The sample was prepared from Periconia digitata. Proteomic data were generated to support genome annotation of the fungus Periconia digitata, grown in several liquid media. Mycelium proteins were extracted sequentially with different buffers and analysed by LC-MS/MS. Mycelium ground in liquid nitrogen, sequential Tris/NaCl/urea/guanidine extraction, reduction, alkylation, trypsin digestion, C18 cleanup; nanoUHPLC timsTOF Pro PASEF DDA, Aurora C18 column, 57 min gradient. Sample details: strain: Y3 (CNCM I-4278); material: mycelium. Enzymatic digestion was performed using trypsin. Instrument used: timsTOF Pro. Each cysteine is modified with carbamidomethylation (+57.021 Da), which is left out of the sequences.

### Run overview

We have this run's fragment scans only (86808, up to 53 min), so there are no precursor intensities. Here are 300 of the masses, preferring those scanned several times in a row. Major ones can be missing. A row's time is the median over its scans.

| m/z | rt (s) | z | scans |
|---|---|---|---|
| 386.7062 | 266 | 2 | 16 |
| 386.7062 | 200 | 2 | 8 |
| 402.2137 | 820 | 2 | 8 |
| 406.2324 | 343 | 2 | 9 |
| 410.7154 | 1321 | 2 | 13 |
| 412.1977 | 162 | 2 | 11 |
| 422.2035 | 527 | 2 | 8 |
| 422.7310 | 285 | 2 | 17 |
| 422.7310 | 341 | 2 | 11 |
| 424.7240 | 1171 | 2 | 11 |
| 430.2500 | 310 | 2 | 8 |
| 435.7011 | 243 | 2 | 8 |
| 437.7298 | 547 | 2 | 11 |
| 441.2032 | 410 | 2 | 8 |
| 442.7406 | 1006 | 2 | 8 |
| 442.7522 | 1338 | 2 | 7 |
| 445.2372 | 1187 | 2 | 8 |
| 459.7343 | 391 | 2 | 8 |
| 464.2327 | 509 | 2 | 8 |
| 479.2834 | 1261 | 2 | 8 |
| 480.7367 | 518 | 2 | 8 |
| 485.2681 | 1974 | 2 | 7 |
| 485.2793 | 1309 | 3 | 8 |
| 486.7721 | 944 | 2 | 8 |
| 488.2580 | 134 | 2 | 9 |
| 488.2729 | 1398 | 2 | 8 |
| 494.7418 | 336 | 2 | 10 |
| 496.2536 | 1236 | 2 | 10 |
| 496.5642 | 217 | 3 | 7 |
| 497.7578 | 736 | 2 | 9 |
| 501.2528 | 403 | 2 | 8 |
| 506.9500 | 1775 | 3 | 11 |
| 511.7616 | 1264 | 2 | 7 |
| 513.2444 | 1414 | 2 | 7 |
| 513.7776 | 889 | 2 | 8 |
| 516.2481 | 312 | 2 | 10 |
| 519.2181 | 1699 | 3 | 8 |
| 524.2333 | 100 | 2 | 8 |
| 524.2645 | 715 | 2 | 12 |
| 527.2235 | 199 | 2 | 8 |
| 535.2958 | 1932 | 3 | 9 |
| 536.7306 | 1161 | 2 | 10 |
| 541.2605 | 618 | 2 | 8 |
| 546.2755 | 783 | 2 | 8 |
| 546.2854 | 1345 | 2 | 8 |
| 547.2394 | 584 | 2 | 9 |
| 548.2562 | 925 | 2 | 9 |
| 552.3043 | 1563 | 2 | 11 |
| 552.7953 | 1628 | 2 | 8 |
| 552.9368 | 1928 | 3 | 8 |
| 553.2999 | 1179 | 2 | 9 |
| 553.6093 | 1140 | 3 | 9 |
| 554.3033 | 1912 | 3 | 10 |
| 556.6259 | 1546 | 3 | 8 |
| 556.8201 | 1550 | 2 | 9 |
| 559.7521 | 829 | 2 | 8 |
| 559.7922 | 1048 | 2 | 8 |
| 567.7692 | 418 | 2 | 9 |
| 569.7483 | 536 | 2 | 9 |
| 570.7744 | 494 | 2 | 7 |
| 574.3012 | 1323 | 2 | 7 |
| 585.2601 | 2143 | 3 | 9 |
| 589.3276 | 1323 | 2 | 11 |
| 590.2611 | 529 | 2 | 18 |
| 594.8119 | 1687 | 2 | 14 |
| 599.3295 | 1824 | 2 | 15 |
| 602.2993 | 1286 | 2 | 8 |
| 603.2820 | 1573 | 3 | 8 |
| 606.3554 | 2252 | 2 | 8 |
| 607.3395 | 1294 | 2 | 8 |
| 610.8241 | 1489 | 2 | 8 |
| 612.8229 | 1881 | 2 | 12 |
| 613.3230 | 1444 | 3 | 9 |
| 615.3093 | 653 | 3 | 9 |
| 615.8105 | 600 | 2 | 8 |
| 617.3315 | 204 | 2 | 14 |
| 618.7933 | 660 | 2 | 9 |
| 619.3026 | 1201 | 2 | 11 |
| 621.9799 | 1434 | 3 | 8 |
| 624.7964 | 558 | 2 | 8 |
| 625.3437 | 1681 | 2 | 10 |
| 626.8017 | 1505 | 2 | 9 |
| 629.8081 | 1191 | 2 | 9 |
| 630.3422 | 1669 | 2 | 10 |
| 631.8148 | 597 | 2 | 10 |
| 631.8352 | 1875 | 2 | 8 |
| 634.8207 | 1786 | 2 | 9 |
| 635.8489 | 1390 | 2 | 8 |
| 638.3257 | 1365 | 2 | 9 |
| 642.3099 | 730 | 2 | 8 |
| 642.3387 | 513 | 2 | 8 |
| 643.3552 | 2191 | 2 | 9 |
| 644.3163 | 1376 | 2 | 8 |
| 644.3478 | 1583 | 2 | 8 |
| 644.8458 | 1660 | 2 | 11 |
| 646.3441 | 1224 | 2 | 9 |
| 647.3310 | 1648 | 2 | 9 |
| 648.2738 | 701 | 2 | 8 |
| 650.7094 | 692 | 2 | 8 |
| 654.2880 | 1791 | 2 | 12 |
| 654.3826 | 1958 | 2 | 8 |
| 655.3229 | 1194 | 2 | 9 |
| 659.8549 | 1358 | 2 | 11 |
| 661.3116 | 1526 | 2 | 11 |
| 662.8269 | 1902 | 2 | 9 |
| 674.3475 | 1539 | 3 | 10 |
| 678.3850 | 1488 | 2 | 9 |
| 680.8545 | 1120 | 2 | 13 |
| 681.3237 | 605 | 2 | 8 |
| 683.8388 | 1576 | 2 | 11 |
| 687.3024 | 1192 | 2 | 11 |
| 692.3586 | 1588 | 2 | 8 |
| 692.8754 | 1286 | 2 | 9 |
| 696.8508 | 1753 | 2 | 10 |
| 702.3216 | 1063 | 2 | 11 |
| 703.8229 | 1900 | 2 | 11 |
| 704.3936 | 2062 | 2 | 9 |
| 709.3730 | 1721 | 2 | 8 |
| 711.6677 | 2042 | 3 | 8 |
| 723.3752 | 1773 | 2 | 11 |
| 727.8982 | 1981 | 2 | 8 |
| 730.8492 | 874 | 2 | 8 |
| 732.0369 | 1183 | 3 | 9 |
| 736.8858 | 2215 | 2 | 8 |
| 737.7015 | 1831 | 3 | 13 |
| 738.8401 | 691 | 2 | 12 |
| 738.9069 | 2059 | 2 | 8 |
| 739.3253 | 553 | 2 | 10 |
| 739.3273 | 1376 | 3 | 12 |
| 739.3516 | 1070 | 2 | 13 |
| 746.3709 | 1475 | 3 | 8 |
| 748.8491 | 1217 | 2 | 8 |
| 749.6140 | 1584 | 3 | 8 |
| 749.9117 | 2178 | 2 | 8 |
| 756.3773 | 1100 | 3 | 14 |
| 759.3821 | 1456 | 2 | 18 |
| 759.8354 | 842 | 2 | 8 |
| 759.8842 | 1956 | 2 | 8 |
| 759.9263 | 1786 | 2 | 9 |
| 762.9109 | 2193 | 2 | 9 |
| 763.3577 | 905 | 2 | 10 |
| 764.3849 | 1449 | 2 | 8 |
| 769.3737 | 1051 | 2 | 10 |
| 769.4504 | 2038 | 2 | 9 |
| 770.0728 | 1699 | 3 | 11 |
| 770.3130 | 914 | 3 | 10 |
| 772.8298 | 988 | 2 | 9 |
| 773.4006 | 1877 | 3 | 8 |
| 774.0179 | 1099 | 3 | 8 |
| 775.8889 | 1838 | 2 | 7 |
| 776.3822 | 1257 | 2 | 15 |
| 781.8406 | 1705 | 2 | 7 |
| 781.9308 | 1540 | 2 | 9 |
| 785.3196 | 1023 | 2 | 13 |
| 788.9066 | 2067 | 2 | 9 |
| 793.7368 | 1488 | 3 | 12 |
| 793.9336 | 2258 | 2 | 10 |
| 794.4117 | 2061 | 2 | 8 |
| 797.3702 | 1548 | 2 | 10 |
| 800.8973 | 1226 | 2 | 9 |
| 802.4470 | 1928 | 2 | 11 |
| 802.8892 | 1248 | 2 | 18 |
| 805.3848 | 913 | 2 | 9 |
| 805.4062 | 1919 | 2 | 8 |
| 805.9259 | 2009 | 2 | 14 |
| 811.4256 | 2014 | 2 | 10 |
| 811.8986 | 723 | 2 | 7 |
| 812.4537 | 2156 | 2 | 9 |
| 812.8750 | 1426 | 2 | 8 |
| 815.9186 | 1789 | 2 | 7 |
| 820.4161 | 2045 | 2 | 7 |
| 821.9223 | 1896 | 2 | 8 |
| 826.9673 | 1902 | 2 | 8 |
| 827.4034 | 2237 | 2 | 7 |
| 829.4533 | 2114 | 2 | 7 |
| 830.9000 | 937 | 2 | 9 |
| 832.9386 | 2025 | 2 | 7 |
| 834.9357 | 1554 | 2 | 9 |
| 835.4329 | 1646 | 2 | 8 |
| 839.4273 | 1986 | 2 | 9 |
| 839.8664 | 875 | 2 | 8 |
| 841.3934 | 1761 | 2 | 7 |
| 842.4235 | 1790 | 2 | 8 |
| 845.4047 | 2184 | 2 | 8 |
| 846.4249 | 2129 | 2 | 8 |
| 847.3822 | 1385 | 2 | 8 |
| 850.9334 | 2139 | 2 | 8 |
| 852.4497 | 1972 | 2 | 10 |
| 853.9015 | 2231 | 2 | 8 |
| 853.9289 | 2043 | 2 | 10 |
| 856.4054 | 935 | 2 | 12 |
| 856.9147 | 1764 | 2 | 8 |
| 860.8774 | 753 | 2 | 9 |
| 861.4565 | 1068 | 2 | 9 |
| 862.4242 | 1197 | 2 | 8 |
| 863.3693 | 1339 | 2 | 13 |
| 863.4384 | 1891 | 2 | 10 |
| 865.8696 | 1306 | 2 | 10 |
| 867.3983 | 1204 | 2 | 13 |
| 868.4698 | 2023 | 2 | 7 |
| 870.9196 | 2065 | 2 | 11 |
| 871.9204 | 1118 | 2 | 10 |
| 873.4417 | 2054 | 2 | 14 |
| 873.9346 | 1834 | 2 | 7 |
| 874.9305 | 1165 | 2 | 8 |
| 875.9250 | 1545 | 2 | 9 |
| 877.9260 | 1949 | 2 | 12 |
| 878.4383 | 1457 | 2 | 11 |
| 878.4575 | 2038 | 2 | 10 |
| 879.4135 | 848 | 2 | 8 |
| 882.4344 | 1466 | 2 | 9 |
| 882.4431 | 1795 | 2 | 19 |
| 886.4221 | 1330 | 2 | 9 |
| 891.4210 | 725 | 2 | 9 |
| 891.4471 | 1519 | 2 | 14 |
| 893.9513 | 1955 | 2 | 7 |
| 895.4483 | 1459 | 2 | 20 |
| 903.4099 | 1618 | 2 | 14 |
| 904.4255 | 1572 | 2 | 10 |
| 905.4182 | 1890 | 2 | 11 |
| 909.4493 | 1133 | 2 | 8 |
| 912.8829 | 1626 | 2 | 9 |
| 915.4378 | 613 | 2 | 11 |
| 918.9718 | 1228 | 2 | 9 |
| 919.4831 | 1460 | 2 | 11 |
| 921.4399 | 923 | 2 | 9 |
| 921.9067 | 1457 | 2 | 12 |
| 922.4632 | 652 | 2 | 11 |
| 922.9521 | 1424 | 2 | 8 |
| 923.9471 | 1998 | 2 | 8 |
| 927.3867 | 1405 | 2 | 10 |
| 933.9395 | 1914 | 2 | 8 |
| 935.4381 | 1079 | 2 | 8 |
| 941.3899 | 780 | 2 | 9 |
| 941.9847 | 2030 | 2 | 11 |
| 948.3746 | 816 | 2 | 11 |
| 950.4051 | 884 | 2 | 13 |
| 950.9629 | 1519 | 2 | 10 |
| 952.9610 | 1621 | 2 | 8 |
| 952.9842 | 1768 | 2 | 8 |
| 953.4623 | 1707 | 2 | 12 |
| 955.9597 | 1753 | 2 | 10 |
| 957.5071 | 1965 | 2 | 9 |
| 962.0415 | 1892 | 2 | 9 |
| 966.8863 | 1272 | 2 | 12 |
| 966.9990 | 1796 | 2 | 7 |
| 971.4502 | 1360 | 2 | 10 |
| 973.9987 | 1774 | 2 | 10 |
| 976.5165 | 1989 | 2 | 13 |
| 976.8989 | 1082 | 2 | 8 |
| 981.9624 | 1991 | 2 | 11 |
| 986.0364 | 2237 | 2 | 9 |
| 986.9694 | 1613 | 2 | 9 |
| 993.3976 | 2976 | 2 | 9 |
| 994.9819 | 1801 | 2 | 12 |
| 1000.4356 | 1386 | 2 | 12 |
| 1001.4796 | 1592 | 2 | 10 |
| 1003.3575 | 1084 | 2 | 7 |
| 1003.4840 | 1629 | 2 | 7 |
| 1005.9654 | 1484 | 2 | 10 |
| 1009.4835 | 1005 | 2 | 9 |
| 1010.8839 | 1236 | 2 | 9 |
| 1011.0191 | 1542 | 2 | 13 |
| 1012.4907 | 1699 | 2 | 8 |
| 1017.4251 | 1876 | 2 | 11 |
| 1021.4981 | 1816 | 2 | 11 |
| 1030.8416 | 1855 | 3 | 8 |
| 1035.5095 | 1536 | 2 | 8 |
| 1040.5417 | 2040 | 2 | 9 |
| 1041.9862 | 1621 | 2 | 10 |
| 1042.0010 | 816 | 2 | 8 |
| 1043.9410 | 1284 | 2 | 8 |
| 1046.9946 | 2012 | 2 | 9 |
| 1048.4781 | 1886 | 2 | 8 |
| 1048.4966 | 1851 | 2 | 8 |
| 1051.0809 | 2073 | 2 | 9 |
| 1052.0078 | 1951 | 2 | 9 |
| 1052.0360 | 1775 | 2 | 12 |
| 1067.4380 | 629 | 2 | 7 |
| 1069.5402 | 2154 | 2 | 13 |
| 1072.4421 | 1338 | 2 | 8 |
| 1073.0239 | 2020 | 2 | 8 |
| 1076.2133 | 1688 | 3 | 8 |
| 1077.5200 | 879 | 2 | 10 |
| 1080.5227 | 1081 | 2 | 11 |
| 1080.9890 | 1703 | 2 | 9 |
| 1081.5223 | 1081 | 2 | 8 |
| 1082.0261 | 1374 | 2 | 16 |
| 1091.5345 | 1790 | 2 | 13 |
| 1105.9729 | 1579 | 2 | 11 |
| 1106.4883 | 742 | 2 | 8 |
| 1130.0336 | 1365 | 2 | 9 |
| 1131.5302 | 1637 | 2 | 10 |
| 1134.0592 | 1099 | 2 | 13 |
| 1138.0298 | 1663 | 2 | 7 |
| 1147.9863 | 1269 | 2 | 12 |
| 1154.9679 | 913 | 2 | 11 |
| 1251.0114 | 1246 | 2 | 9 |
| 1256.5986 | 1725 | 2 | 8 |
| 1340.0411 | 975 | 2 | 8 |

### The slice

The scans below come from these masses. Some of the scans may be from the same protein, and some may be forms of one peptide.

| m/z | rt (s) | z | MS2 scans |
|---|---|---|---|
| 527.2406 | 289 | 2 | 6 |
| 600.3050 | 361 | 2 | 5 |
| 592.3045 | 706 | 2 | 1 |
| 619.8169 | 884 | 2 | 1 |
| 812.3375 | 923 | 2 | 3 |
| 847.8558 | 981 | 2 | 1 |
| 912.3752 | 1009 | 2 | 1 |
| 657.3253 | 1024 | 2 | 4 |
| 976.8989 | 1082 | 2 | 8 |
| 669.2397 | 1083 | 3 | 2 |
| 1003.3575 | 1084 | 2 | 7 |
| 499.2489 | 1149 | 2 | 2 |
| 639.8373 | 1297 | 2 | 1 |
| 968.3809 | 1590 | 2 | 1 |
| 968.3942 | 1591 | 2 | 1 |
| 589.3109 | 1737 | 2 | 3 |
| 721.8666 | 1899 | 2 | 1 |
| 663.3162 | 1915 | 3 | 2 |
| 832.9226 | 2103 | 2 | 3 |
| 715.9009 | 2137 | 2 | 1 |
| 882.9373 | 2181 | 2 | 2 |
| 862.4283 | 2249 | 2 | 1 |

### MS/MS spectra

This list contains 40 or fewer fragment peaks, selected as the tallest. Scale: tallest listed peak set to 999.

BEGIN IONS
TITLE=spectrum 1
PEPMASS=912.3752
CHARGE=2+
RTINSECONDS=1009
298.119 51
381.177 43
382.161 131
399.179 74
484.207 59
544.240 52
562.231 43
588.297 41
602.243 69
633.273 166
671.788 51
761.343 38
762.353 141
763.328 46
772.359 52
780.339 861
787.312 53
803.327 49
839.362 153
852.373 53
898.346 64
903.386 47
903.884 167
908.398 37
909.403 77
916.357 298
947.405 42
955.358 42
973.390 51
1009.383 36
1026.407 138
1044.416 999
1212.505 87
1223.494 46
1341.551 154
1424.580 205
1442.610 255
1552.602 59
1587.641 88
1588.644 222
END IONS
Sequences that fit: {"QSEQQEGEGAPAETYAE": "99%"}
Peak annotations: b10 (1044.42), y7 (780.34), b8 (916.36), b14 (1442.61), b15-NH3 (1588.64), b14-H2O (1424.58), p-NH3 2+ (903.88), b13 (1341.55), b10-H2O (1026.41), y3 (382.16), b15-H2O (1587.64), b12 (1212.51), b8-H2O (898.35), b7 (787.31), b9 (973.39), p-H2O 2+ (903.39), y12 (1223.49), b9-H2O (955.36), y9 (908.40)

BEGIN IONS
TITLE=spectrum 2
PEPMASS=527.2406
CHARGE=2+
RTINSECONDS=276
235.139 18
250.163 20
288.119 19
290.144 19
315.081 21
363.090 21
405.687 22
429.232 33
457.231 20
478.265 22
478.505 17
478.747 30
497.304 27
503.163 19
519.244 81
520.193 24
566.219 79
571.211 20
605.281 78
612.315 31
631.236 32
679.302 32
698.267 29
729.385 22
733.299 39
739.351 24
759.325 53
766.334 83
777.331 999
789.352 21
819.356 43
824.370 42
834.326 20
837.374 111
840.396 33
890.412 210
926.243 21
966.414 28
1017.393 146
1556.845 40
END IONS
Sequences that fit: unassigned

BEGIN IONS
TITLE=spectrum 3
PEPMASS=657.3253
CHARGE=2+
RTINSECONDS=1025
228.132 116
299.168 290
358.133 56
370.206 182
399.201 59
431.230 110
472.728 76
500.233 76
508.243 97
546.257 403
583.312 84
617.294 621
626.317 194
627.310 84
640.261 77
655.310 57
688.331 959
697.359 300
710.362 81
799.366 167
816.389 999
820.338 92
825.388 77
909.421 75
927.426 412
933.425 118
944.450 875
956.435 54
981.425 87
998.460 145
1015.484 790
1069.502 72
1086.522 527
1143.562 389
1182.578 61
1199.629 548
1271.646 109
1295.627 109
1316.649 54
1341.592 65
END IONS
Sequences that fit: {"(carb)-ALAAQQAADQQR": "85%"}
Peak annotations: y7 (816.39), y6 (688.33), y8 (944.45), y9 (1015.48), y5 (617.29), y10 (1086.52), y8-NH3 (927.43), y4 (546.26), b7 (697.36), b3 (299.17), b6 (626.32), b4 (370.21), y7-NH3 (799.37), y9-NH3 (998.46), b2 (228.13), y3 (431.23), y9 2+ (508.24), y8 2+ (472.73), y10-NH3 (1069.50), y11-NH3 (1182.58)

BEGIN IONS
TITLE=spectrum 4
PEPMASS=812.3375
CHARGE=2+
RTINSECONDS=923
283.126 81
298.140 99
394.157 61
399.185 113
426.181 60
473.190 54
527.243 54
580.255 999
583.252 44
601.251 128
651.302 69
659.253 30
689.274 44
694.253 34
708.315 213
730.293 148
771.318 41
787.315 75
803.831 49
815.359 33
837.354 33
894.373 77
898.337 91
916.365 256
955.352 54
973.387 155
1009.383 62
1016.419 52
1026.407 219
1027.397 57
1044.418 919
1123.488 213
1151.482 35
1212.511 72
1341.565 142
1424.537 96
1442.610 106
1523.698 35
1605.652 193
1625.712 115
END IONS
Compared with scan 1, the neutral mass is about 200.08 Da lighter. The peaks in common include scan 1's b7, b8, b9, b10, b12, b13 and b14. Shifted by that mass: scan 1's y7 to 580.26 (y5 here), y9 to 708.32 (y7 here).
Sequences that fit: {"QSEQQEGEGAPAETY": "99%"}
Peak annotations: y5 (580.26), b10 (1044.42), b8 (916.37), b10-H2O (1026.41), y7 (708.32), b9 (973.39), b6 (730.29), b13 (1341.57), b5 (601.25), internal PAET (399.19), b14 (1442.61), internal PAE (298.14), b8-H2O (898.34), y2 (283.13), y9 (894.37), b7 (787.32), b12 (1212.51), y6 (651.30), y3-H2O (394.16), b10-NH3 (1027.40), b9-H2O (955.35), b4 (473.19), a10 (1016.42), p-NH3 2+ (803.83), b5-H2O (583.25), y11 (1151.48), y8 (837.35)

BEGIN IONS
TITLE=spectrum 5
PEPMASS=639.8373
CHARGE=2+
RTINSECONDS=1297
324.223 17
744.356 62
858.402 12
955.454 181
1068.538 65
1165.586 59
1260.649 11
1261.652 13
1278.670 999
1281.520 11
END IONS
Sequences that fit: {"LPLPNPGTEGAGR": "90%"}
Peak annotations: p (1278.67), y10 (955.45), y11 (1068.54), y8 (744.36), y12 (1165.59), b3 (324.22), y9 (858.40)

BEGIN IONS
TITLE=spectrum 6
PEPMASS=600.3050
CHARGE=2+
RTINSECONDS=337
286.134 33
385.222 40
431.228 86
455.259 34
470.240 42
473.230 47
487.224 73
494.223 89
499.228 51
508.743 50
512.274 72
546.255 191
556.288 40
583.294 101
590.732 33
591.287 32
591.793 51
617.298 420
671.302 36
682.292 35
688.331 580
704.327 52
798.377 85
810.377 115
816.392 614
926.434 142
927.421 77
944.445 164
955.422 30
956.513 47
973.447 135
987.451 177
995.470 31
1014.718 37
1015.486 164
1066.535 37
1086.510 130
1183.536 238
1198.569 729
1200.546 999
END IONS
Relative to scan 3, this peptide measures about 114.04 Da lighter. Recurring here: that scan's y3, y4, y5, y6, y7, y8, y9 and y10. Moved by the same mass: scan 3's b6 to 512.27 (b5 here).
Sequences that fit: {"LAAQQAADQQR": "99%"}
Peak annotations: y7 (816.39), y6 (688.33), y5 (617.30), y4 (546.26), y8 (944.45), y9 (1015.49), y8-H2O (926.43), y10 (1086.51), y3 (431.23), y7-H2O (798.38), y8-NH3 (927.42), b5 (512.27), p-NH3 2+ (591.79), y6-NH3 (671.30)

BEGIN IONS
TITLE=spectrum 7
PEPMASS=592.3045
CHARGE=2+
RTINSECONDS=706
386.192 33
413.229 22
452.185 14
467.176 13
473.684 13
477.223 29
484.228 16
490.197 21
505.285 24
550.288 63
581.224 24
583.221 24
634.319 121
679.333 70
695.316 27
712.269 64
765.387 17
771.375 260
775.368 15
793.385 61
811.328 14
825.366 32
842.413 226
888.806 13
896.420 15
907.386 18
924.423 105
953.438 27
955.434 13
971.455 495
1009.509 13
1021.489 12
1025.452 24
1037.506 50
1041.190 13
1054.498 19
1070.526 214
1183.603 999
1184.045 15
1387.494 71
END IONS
Sequences that fit: {"LVEAHENMIK": "99%"}
Peak annotations: p (1183.60), y8 (971.46), y6 (771.38), y7 (842.41), y9 (1070.53), y5 (634.32), b8 (924.42), b6 (679.33), b5 (550.29), b7 (793.39), b9 (1037.51), y6 2+ (386.19), y8-H2O 2+ (477.22), y8-H2O (953.44), y4 (505.29), b4 (413.23), b8-NH3 (907.39), a7 (765.39), a8 (896.42), b7-H2O (775.37), internal AHEN (452.19), a9 (1009.51)

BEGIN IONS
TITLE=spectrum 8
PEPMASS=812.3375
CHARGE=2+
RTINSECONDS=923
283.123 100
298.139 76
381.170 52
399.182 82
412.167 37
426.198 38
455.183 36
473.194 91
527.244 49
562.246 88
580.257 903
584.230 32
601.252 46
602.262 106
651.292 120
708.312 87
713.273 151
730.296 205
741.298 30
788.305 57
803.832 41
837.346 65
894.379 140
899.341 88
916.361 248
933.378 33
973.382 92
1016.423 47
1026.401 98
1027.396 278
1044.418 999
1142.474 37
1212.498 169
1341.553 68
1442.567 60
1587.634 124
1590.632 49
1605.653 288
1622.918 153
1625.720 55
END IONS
Same precursor as scan 4 and at about the same time. The peaks in common include that scan's b12, b13, y2, y5, y6, y7, y8 and y9.
Sequences that fit: {"QSEQQEGEGAPAETY": "99%"}
Peak annotations: b10 (1044.42), y5 (580.26), b10-NH3 (1027.40), b8 (916.36), b6 (730.30), b12 (1212.50), b6-NH3 (713.27), y9 (894.38), y6 (651.29), y2 (283.12), b10-H2O (1026.40), b9 (973.38), b4 (473.19), b8-NH3 (899.34), y5-H2O (562.25), y7 (708.31), internal PAET (399.18), internal PAE (298.14), b13 (1341.55), y8 (837.35), b14 (1442.57), a10 (1016.42), b5 (601.25), p-NH3 2+ (803.83), y3 (412.17), b4-H2O (455.18), b5-NH3 (584.23)

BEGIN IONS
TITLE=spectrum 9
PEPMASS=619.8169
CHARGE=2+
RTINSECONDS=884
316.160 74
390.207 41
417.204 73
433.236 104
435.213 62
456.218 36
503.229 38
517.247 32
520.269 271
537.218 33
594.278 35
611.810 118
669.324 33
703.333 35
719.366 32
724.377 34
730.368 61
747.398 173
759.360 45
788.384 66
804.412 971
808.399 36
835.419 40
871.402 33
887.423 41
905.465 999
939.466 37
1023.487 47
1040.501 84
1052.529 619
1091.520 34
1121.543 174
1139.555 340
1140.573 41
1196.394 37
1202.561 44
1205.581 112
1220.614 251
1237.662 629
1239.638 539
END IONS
Sequences that fit: {"VSFTGQVSTGQK": "99%"}
Peak annotations: y9 (905.47), y8 (804.41), y10 (1052.53), y11 (1139.56), y5 (520.27), y11-H2O (1121.54), y7 (747.40), y4 (433.24), b3-H2O (316.16), b4-H2O (417.20), b8-H2O (788.38), b4 (435.21), y7-NH3 (730.37), b7 (719.37)

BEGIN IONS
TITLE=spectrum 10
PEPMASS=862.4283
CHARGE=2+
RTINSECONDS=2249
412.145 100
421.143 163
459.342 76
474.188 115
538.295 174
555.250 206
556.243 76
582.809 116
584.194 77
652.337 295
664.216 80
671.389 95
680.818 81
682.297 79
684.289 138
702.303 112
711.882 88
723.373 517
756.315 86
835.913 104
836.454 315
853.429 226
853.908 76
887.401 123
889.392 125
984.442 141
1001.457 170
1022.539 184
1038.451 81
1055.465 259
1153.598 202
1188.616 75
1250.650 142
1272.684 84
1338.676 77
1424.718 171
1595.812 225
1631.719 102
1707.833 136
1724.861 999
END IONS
Sequences that fit: {"ANNSSVEWLAGGPFFK": "90%"}
Peak annotations: y7 (723.37), y8 (836.45), y6 (652.34), b10-NH3 (1055.47), b6-H2O (555.25), y9 (1022.54), y4 (538.30), y13 (1424.72), b9 (1001.46), y11 (1250.65), b9-NH3 (984.44), b7-H2O (684.29), b5 (474.19), b7 (702.30), p-NH3 2+ (853.91)

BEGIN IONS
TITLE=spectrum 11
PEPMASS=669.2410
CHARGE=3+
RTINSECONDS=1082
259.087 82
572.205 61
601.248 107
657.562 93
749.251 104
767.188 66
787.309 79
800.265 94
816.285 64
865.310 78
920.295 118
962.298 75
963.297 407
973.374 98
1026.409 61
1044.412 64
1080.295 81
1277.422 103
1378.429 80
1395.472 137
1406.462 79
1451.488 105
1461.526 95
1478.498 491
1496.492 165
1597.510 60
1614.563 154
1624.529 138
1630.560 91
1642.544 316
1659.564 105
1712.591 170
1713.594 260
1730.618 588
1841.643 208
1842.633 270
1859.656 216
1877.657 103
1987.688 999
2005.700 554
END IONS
Sequences that fit: {"QSEQQEGEGAPAETYAEE and an iron(III) ion in place of three protons (+52.911 Da), position not fixed by the fragments": "40%"}
Peak annotations: p (2005.70), b14-NH3 (1478.50), b17-NH3 isotope (1842.63), b16-NH3 isotope (1713.59), y17-H2O (1859.66), b17-NH3 (1841.64), b16-NH3 (1712.59), b5 (601.25), y17 (1877.66), b9 (973.37), y2-H2O (259.09), b7 (787.31), y8 (962.30), b10 (1044.41), b10-H2O (1026.41)

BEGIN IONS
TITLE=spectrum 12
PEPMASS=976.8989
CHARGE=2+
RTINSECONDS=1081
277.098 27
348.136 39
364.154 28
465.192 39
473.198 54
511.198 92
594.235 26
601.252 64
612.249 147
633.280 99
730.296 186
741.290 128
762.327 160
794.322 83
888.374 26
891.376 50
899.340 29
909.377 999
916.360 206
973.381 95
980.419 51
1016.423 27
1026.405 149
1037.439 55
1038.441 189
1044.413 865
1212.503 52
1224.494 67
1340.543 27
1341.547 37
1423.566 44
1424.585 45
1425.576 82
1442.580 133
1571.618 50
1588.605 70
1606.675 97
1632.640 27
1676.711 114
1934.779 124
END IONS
Against scan 1, this peptide measures about 129.05 Da heavier. Shared peaks include that scan's b8, b9, b10, b12, b13 and b14. Moved by the same mass: that scan's y3 to 511.20 (y4 here), y7 to 909.38 (y8 here), y9 to 1037.44 (y10 here).
Sequences that fit: {"QSEQQEGEGAPAETYAEE": "99%"}
Peak annotations: y8 (909.38), b10 (1044.41), b8 (916.36), b6 (730.30), b10-H2O (1026.41), y5 (612.25), b14 (1442.58), y6 (741.29), b16 (1676.71), internal PAETYA (633.28), b9 (973.38), y4 (511.20), y7-H2O (794.32), b14-NH3 (1425.58), b15-NH3 (1588.61), b5 (601.25), y10 (1037.44), b4 (473.20), b12 (1212.50), y9 (980.42), y8-H2O (891.38), b14-H2O (1424.59), y3 (348.14), internal AETY (465.19), b13 (1341.55), b8-NH3 (899.34), y2 (277.10), a10 (1016.42), y5-H2O (594.24)

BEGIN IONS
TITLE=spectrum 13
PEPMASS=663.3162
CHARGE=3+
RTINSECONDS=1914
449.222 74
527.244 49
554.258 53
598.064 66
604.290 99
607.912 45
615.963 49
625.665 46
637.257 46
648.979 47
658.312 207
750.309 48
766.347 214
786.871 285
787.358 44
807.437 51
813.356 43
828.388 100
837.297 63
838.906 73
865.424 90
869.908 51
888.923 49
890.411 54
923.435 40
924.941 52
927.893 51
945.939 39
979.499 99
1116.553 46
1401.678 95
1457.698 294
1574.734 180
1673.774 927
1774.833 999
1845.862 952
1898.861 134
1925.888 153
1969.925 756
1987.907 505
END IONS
Sequences that fit: unknown

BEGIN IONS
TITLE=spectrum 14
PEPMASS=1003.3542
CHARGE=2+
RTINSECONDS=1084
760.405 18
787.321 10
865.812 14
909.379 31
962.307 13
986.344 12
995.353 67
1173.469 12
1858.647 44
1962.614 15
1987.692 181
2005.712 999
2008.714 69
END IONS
Sequences that fit: {"QSEQQEGEGAPAETYAEE and an iron(III) ion in place of three protons (+52.911 Da), position not fixed by the fragments": "40%"}
Peak annotations: p (2005.71), b17 (1858.65), y8 (909.38), b7 (787.32)

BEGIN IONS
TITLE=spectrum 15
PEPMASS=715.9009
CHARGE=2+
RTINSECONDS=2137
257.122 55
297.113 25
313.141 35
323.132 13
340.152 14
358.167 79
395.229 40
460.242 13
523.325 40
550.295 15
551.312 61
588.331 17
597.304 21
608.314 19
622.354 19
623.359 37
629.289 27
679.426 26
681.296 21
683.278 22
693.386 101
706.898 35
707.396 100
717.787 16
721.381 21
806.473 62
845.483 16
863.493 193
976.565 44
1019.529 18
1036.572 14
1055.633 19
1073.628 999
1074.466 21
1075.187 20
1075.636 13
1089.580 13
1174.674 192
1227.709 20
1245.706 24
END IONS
Sequences that fit: {"ANATPLGLAAGVFTK": "99%"}
Peak annotations: y11 (1073.63), y9 (863.49), y12 (1174.67), y7 (693.39), p-NH3 2+ (707.40), b4 (358.17), y8 (806.47), y5 (551.31), b3 (257.12), y10 (976.57), y3 (395.23), y13 2+ (623.36), p-H2O 2+ (706.90), y13 (1245.71), b8-NH3 (721.38), y13-H2O (1227.71), y6 (622.35), y11-H2O (1055.63), b12-NH3 (1019.53), y9-H2O (845.48), b6-H2O (550.30), b12 (1036.57)

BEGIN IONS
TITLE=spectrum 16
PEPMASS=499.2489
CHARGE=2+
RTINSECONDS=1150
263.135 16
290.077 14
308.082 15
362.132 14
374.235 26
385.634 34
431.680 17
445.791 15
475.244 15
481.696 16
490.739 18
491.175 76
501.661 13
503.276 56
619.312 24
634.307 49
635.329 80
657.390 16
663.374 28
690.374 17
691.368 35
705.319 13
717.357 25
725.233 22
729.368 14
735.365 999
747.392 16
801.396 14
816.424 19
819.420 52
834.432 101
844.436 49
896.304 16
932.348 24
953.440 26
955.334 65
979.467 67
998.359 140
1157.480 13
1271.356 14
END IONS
Sequences that fit: {"YVTMELGGK": "99%"}
Peak annotations: y7 (735.37), y8 (834.43), y5 (503.28), y6 (634.31), y4 (374.24), y7-H2O (717.36), y8-H2O (816.42), p-NH3 2+ (490.74), b2 (263.14), internal TME (362.13)

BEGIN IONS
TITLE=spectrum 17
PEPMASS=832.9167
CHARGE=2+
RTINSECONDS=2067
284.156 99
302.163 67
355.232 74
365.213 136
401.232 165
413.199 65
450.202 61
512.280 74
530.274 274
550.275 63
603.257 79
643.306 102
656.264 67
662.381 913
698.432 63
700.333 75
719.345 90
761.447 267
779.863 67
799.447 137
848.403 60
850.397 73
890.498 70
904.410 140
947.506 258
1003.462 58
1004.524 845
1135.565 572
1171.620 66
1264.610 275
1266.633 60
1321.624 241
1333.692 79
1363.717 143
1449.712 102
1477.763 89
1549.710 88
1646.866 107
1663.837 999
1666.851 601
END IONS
Sequences that fit: {"STLVEMGGEVPTVFAK": "99%"}
Peak annotations: y6 (662.38), y10 (1004.52), y11 (1135.57), y12 (1264.61), b5 (530.27), y7 (761.45), y9 (947.51), b4 (401.23), b9 (904.41), y3 (365.21), b6-H2O (643.31), b3-H2O (284.16), b7-H2O (700.33), y8 (890.50), b3 (302.16), b10 (1003.46)

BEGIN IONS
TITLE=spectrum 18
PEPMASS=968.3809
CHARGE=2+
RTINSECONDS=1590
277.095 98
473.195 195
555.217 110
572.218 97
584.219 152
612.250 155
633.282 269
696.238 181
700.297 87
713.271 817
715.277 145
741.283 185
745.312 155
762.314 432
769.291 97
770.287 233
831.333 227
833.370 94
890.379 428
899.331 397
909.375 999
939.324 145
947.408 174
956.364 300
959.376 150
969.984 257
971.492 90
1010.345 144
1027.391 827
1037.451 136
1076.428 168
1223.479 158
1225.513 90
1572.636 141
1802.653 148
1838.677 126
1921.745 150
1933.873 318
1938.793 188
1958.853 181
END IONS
Compared with scan 12, the neutral mass is about 17.04 Da lighter. The peaks in common include scan 12's y5, y6, y8 and y10. Shifted by that mass: that scan's b5 to 584.22, b6 to 713.27, b8 to 899.33, b9 to 956.36, b10 to 1027.39.
Sequences that fit: {"(pyro)-QSEQQEGEGAPAETYAEE": "90%"}
Peak annotations: y8 (909.38), b10 (1027.39), b6 (713.27), b8 (899.33), b9 (956.36), internal PAETYA (633.28), b7 (770.29), internal SEQQ (473.20), y6 (741.28), b6-NH3 (696.24), y12 (1223.48), y5 (612.25), b5 (584.22), p-H2O 2+ (959.38), b9-NH3 (939.32), b10-NH3 (1010.35), y10 (1037.45)

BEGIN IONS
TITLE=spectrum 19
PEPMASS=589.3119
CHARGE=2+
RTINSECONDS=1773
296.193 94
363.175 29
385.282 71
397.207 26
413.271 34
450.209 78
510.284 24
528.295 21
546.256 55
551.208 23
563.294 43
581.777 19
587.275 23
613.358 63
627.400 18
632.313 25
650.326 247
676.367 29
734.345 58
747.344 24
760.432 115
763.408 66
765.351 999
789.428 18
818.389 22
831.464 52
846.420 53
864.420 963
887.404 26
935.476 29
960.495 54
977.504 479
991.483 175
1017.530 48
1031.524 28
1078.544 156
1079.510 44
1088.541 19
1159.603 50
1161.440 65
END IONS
Sequences that fit: {"VTIVDSISGMR": "99%"}
Peak annotations: y7 (765.35), y8 (864.42), y9 (977.50), y6 (650.33), y10 (1078.54), b3-H2O (296.19), y4 (450.21), y5-NH3 (546.26), y8-H2O (846.42), y5 (563.29), b4 (413.27), y3 (363.18), y6-H2O (632.31), b5-H2O (510.28), y7-H2O (747.34), b5 (528.30)

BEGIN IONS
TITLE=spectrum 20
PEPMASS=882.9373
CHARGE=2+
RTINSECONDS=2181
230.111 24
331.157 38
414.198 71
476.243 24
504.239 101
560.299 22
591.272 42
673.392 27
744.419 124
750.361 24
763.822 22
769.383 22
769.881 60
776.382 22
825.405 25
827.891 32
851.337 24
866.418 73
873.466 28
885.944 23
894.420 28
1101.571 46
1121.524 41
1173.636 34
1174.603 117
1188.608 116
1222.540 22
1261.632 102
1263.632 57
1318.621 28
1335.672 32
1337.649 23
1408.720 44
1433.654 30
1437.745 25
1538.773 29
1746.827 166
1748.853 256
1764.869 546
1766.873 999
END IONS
Sequences that fit: {"AGDLFSPDTNFGPLVSK": "70%"}
Peak annotations: p (1764.87), y11 (1174.60), y12 (1261.63), b5 (504.24), y13 (1408.72), b6 (591.27), b12 (1222.54)

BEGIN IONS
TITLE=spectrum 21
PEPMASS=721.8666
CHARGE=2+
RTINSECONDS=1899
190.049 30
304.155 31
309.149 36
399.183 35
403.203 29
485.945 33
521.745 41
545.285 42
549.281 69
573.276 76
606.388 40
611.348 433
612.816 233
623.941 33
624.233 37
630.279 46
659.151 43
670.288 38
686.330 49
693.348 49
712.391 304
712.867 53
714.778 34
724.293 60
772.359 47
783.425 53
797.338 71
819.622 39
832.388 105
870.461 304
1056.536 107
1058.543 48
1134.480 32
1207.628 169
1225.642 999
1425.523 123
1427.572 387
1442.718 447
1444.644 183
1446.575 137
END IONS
Sequences that fit: {"AFPAWSATPPIER": "99%"}
Peak annotations: p (1442.72), y5 (611.35), y6 (712.39), y8 (870.46), y11 2+ (612.82), y9 (1056.54), b8 (832.39), b5 (573.28), y7 (783.43), p-H2O 2+ (712.87), a5 (545.29), y2 (304.16)

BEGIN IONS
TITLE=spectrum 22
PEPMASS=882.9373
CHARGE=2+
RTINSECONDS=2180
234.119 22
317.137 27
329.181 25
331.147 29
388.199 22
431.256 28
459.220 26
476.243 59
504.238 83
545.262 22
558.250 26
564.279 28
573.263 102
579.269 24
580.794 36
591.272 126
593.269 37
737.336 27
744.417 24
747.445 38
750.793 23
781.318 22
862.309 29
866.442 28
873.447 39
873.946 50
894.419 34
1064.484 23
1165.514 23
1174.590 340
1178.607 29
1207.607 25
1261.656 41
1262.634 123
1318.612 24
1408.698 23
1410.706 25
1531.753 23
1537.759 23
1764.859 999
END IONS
Sequences that fit: {"AGDLFSPDTNFGPLVSK": "90%"}
Peak annotations: y11 (1174.59), b6 (591.27), b6-H2O (573.26), b5 (504.24), p-H2O 2+ (873.95), y12 (1261.66), y7 (747.45), b15 (1531.75), b11 (1165.51), y13 (1408.70)

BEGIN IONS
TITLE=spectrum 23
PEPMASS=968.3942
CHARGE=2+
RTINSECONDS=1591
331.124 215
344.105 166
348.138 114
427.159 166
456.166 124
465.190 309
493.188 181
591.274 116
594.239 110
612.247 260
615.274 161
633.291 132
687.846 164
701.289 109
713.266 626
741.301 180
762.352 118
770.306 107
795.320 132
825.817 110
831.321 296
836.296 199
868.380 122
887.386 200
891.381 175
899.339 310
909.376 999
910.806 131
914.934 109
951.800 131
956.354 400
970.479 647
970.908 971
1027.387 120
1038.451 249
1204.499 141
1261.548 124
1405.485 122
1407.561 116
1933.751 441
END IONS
The same precursor as scan 18 and at about the same time. Shared peaks include that scan's b6, b8, b9, b10, y5 and y8.
Sequences that fit: {"(pyro)-QSEQQEGEGAPAETYAEE": "90%"}
Peak annotations: y8 (909.38), b6 (713.27), b9 (956.35), b8 (899.34), y5 (612.25), y4-H2O (493.19), y6 (741.30), y8-H2O (891.38), b4 (456.17), b10 (1027.39), b14-H2O (1407.56), y3 (348.14), y5-H2O (594.24), b7 (770.31)

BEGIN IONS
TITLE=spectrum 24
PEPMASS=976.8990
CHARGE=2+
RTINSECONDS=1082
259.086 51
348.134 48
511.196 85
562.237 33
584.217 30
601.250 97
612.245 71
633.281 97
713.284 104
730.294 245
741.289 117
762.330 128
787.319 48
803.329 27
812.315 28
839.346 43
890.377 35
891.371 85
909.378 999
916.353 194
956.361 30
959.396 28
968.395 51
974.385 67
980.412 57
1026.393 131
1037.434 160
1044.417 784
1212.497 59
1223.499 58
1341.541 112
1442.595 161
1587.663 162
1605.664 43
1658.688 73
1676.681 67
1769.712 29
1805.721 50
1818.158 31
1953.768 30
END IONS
Same precursor as scan 12 and at about the same time. Shared peaks include scan 12's b16, y3, y4, y5, y6, y8, y9 and y10.
Sequences that fit: {"QSEQQEGEGAPAETYAEE": "99%"}
Peak annotations: y8 (909.38), b10 (1044.42), b6 (730.29), b8 (916.35), b15-H2O (1587.66), b14 (1442.60), y10 (1037.43), b10-H2O (1026.39), y6 (741.29), b13 (1341.54), internal PAETYA (633.28), b5 (601.25), y4 (511.20), y8-H2O (891.37), b16-H2O (1658.69), y5 (612.25), b16 (1676.68), b12 (1212.50), y12 (1223.50), y9 (980.41), p-NH3 2+ (968.40), y2-H2O (259.09), b17 (1805.72), y3 (348.13), b7 (787.32), b15 (1605.66), b9-NH3 (956.36), b5-NH3 (584.22), y7 (812.32)

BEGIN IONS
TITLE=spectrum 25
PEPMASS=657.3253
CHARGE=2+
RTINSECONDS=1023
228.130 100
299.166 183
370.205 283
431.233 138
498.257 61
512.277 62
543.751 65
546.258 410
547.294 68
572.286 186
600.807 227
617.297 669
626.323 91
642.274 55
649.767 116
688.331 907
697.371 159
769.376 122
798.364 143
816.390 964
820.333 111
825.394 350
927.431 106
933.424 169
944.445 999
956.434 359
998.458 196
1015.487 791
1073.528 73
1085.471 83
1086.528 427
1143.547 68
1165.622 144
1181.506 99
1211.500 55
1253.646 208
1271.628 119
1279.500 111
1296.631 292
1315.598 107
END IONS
Same precursor as scan 3 and at about the same time. Shared peaks include scan 3's y3, y4, y5, y6, y7, y8, y9 and y10.
Sequences that fit: {"(carb)-ALAAQQAADQQR": "85%"}
Peak annotations: y8 (944.45), y7 (816.39), y6 (688.33), y9 (1015.49), y5 (617.30), y10 (1086.53), y4 (546.26), b4 (370.21), y9-NH3 (998.46), b3 (299.17), y3 (431.23), y8-NH3 (927.43), b2 (228.13), b6 (626.32), b5 (498.26)

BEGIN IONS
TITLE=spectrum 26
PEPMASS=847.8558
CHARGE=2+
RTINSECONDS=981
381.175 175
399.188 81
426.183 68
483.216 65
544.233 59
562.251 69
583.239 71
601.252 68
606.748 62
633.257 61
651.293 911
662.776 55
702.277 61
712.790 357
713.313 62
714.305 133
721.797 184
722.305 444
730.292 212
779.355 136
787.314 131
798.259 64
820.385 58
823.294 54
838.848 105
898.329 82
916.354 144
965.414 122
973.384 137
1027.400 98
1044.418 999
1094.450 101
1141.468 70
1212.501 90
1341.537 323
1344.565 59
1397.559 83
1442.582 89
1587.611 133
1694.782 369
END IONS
Compared with scan 4, this peptide measures about 71.04 Da heavier. The peaks in common include scan 4's b6, b7, b8, b9, b10, b12, b13 and b14. Moved by the same mass: that scan's y5 to 651.29 (y6 here), y7 to 779.36 (y8 here), y9 to 965.41 (y10 here).
Sequences that fit: {"QSEQQEGEGAPAETYA": "99%"}
Peak annotations: b10 (1044.42), y6 (651.29), b13 (1341.54), b6 (730.29), b8 (916.35), b9 (973.38), y8 (779.36), b7 (787.31), y10 (965.41), p-H2O 2+ (838.85), y11 (1094.45), b10-NH3 (1027.40), b12 (1212.50), b14 (1442.58), b5-H2O (583.24), b11 (1141.47), b5 (601.25)

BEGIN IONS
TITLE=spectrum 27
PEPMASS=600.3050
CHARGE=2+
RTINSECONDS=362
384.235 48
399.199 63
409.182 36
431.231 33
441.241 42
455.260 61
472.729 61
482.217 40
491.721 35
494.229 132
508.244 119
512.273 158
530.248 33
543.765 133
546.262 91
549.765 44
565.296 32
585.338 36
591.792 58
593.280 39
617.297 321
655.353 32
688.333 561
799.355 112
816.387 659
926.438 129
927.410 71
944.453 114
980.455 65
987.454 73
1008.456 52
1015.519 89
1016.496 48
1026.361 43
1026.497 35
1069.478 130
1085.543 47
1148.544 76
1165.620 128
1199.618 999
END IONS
The same precursor as scan 6 and at about the same time. The peaks in common include that scan's b5, y3, y4, y5, y6, y7 and y8.
Sequences that fit: {"LAAQQAADQQR": "99%"}
Peak annotations: y7 (816.39), y6 (688.33), y5 (617.30), b5 (512.27), y10 2+ (543.77), y10-NH3 (1069.48), y8-H2O (926.44), y9 2+ (508.24), y8 (944.45), y7-NH3 (799.36), y4 (546.26), y8-NH3 (927.41), internal AAQQ (399.20), y8 2+ (472.73), p-NH3 2+ (591.79), b10-NH3 (1008.46), y3 (431.23), b6-H2O (565.30)

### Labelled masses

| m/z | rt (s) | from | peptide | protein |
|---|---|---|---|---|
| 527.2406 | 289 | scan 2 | unlabelled | - |
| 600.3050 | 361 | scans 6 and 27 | LAAQQAADQQR | 40S ribosomal protein S3 (A0A9W4XIP6) |
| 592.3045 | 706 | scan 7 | LVEAHENMIK | YCII-related domain-containing protein (A0A9W4UT80) |
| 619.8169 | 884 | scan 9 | VSFTGQVSTGQK | aldehyde dehydrogenase (NAD(+)) (A0A9W4UQI7) |
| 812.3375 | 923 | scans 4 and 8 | QSEQQEGEGAPAETY | 40S ribosomal protein S3 (A0A9W4XIP6) |
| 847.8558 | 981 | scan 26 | QSEQQEGEGAPAETYA | 40S ribosomal protein S3 (A0A9W4XIP6) |
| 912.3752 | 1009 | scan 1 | QSEQQEGEGAPAETYAE | 40S ribosomal protein S3 (A0A9W4XIP6) |
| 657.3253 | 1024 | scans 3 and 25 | (carb)-ALAAQQAADQQR | 40S ribosomal protein S3 (A0A9W4XIP6) |
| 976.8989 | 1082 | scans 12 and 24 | QSEQQEGEGAPAETYAEE | 40S ribosomal protein S3 (A0A9W4XIP6) |
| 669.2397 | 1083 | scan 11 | QSEQQEGEGAPAETYAEE, carrying an iron(III) ion in place of three protons (+52.911 Da) at an undetermined site (only a guess) | 40S ribosomal protein S3 (A0A9W4XIP6), if the peptide is right |
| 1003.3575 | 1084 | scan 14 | QSEQQEGEGAPAETYAEE plus an iron(III) ion in place of three protons (+52.911 Da), site not determined (only a guess) | 40S ribosomal protein S3 (A0A9W4XIP6), if the peptide is right |
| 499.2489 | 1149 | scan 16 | YVTMELGGK | aldehyde dehydrogenase (NAD(+)) (A0A9W4UQI7) |
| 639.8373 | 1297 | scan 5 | LPLPNPGTEGAGR | YCII-related domain-containing protein (A0A9W4UT80) |
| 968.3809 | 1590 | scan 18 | (pyro)-QSEQQEGEGAPAETYAEE | 40S ribosomal protein S3 (A0A9W4XIP6) |
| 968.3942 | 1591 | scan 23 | (pyro)-QSEQQEGEGAPAETYAEE | 40S ribosomal protein S3 (A0A9W4XIP6) |
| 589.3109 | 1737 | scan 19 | VTIVDSISGMR | YCII-related domain-containing protein (A0A9W4UT80) |
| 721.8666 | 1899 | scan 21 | AFPAWSATPPIER | aldehyde dehydrogenase (NAD(+)) (A0A9W4UQI7) |
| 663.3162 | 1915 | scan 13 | unlabelled | - |
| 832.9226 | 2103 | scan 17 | STLVEMGGEVPTVFAK | aldehyde dehydrogenase (NAD(+)) (A0A9W4UQI7) |
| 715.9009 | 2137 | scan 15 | ANATPLGLAAGVFTK | aldehyde dehydrogenase (NAD(+)) (A0A9W4UQI7) |
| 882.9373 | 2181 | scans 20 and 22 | AGDLFSPDTNFGPLVSK | aldehyde dehydrogenase (NAD(+)) (A0A9W4UQI7) |
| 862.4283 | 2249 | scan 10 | ANNSSVEWLAGGPFFK | YCII-related domain-containing protein (A0A9W4UT80) |

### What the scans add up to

- Scans 1, 3, 4, 6, 8, 12, 18, 23, 24, 25, 26 and 27: 6 peptides of 40S ribosomal protein S3 (PDIGIT_LOCUS6129, A0A9W4XIP6). These scans cover residues 234-263 of its 263 residues. Scans 11 and 14 may belong here too.
- Scans 5, 7, 10 and 19: 4 peptides of YCII-related domain-containing protein (PDIGIT_LOCUS13721, A0A9W4UT80). These scans cover residues 24-33, 37-52 and 96-119 of its 120 residues.
- Scans 9, 15, 16, 17, 21 and 22: 6 peptides of aldehyde dehydrogenase (NAD(+)) (PDIGIT_LOCUS13165, A0A9W4UQI7). These scans cover residues 58-70, 228-239, 250-258, 318-334, 418-432 and 488-503 of its 504 residues. Scan 20 may belong here too.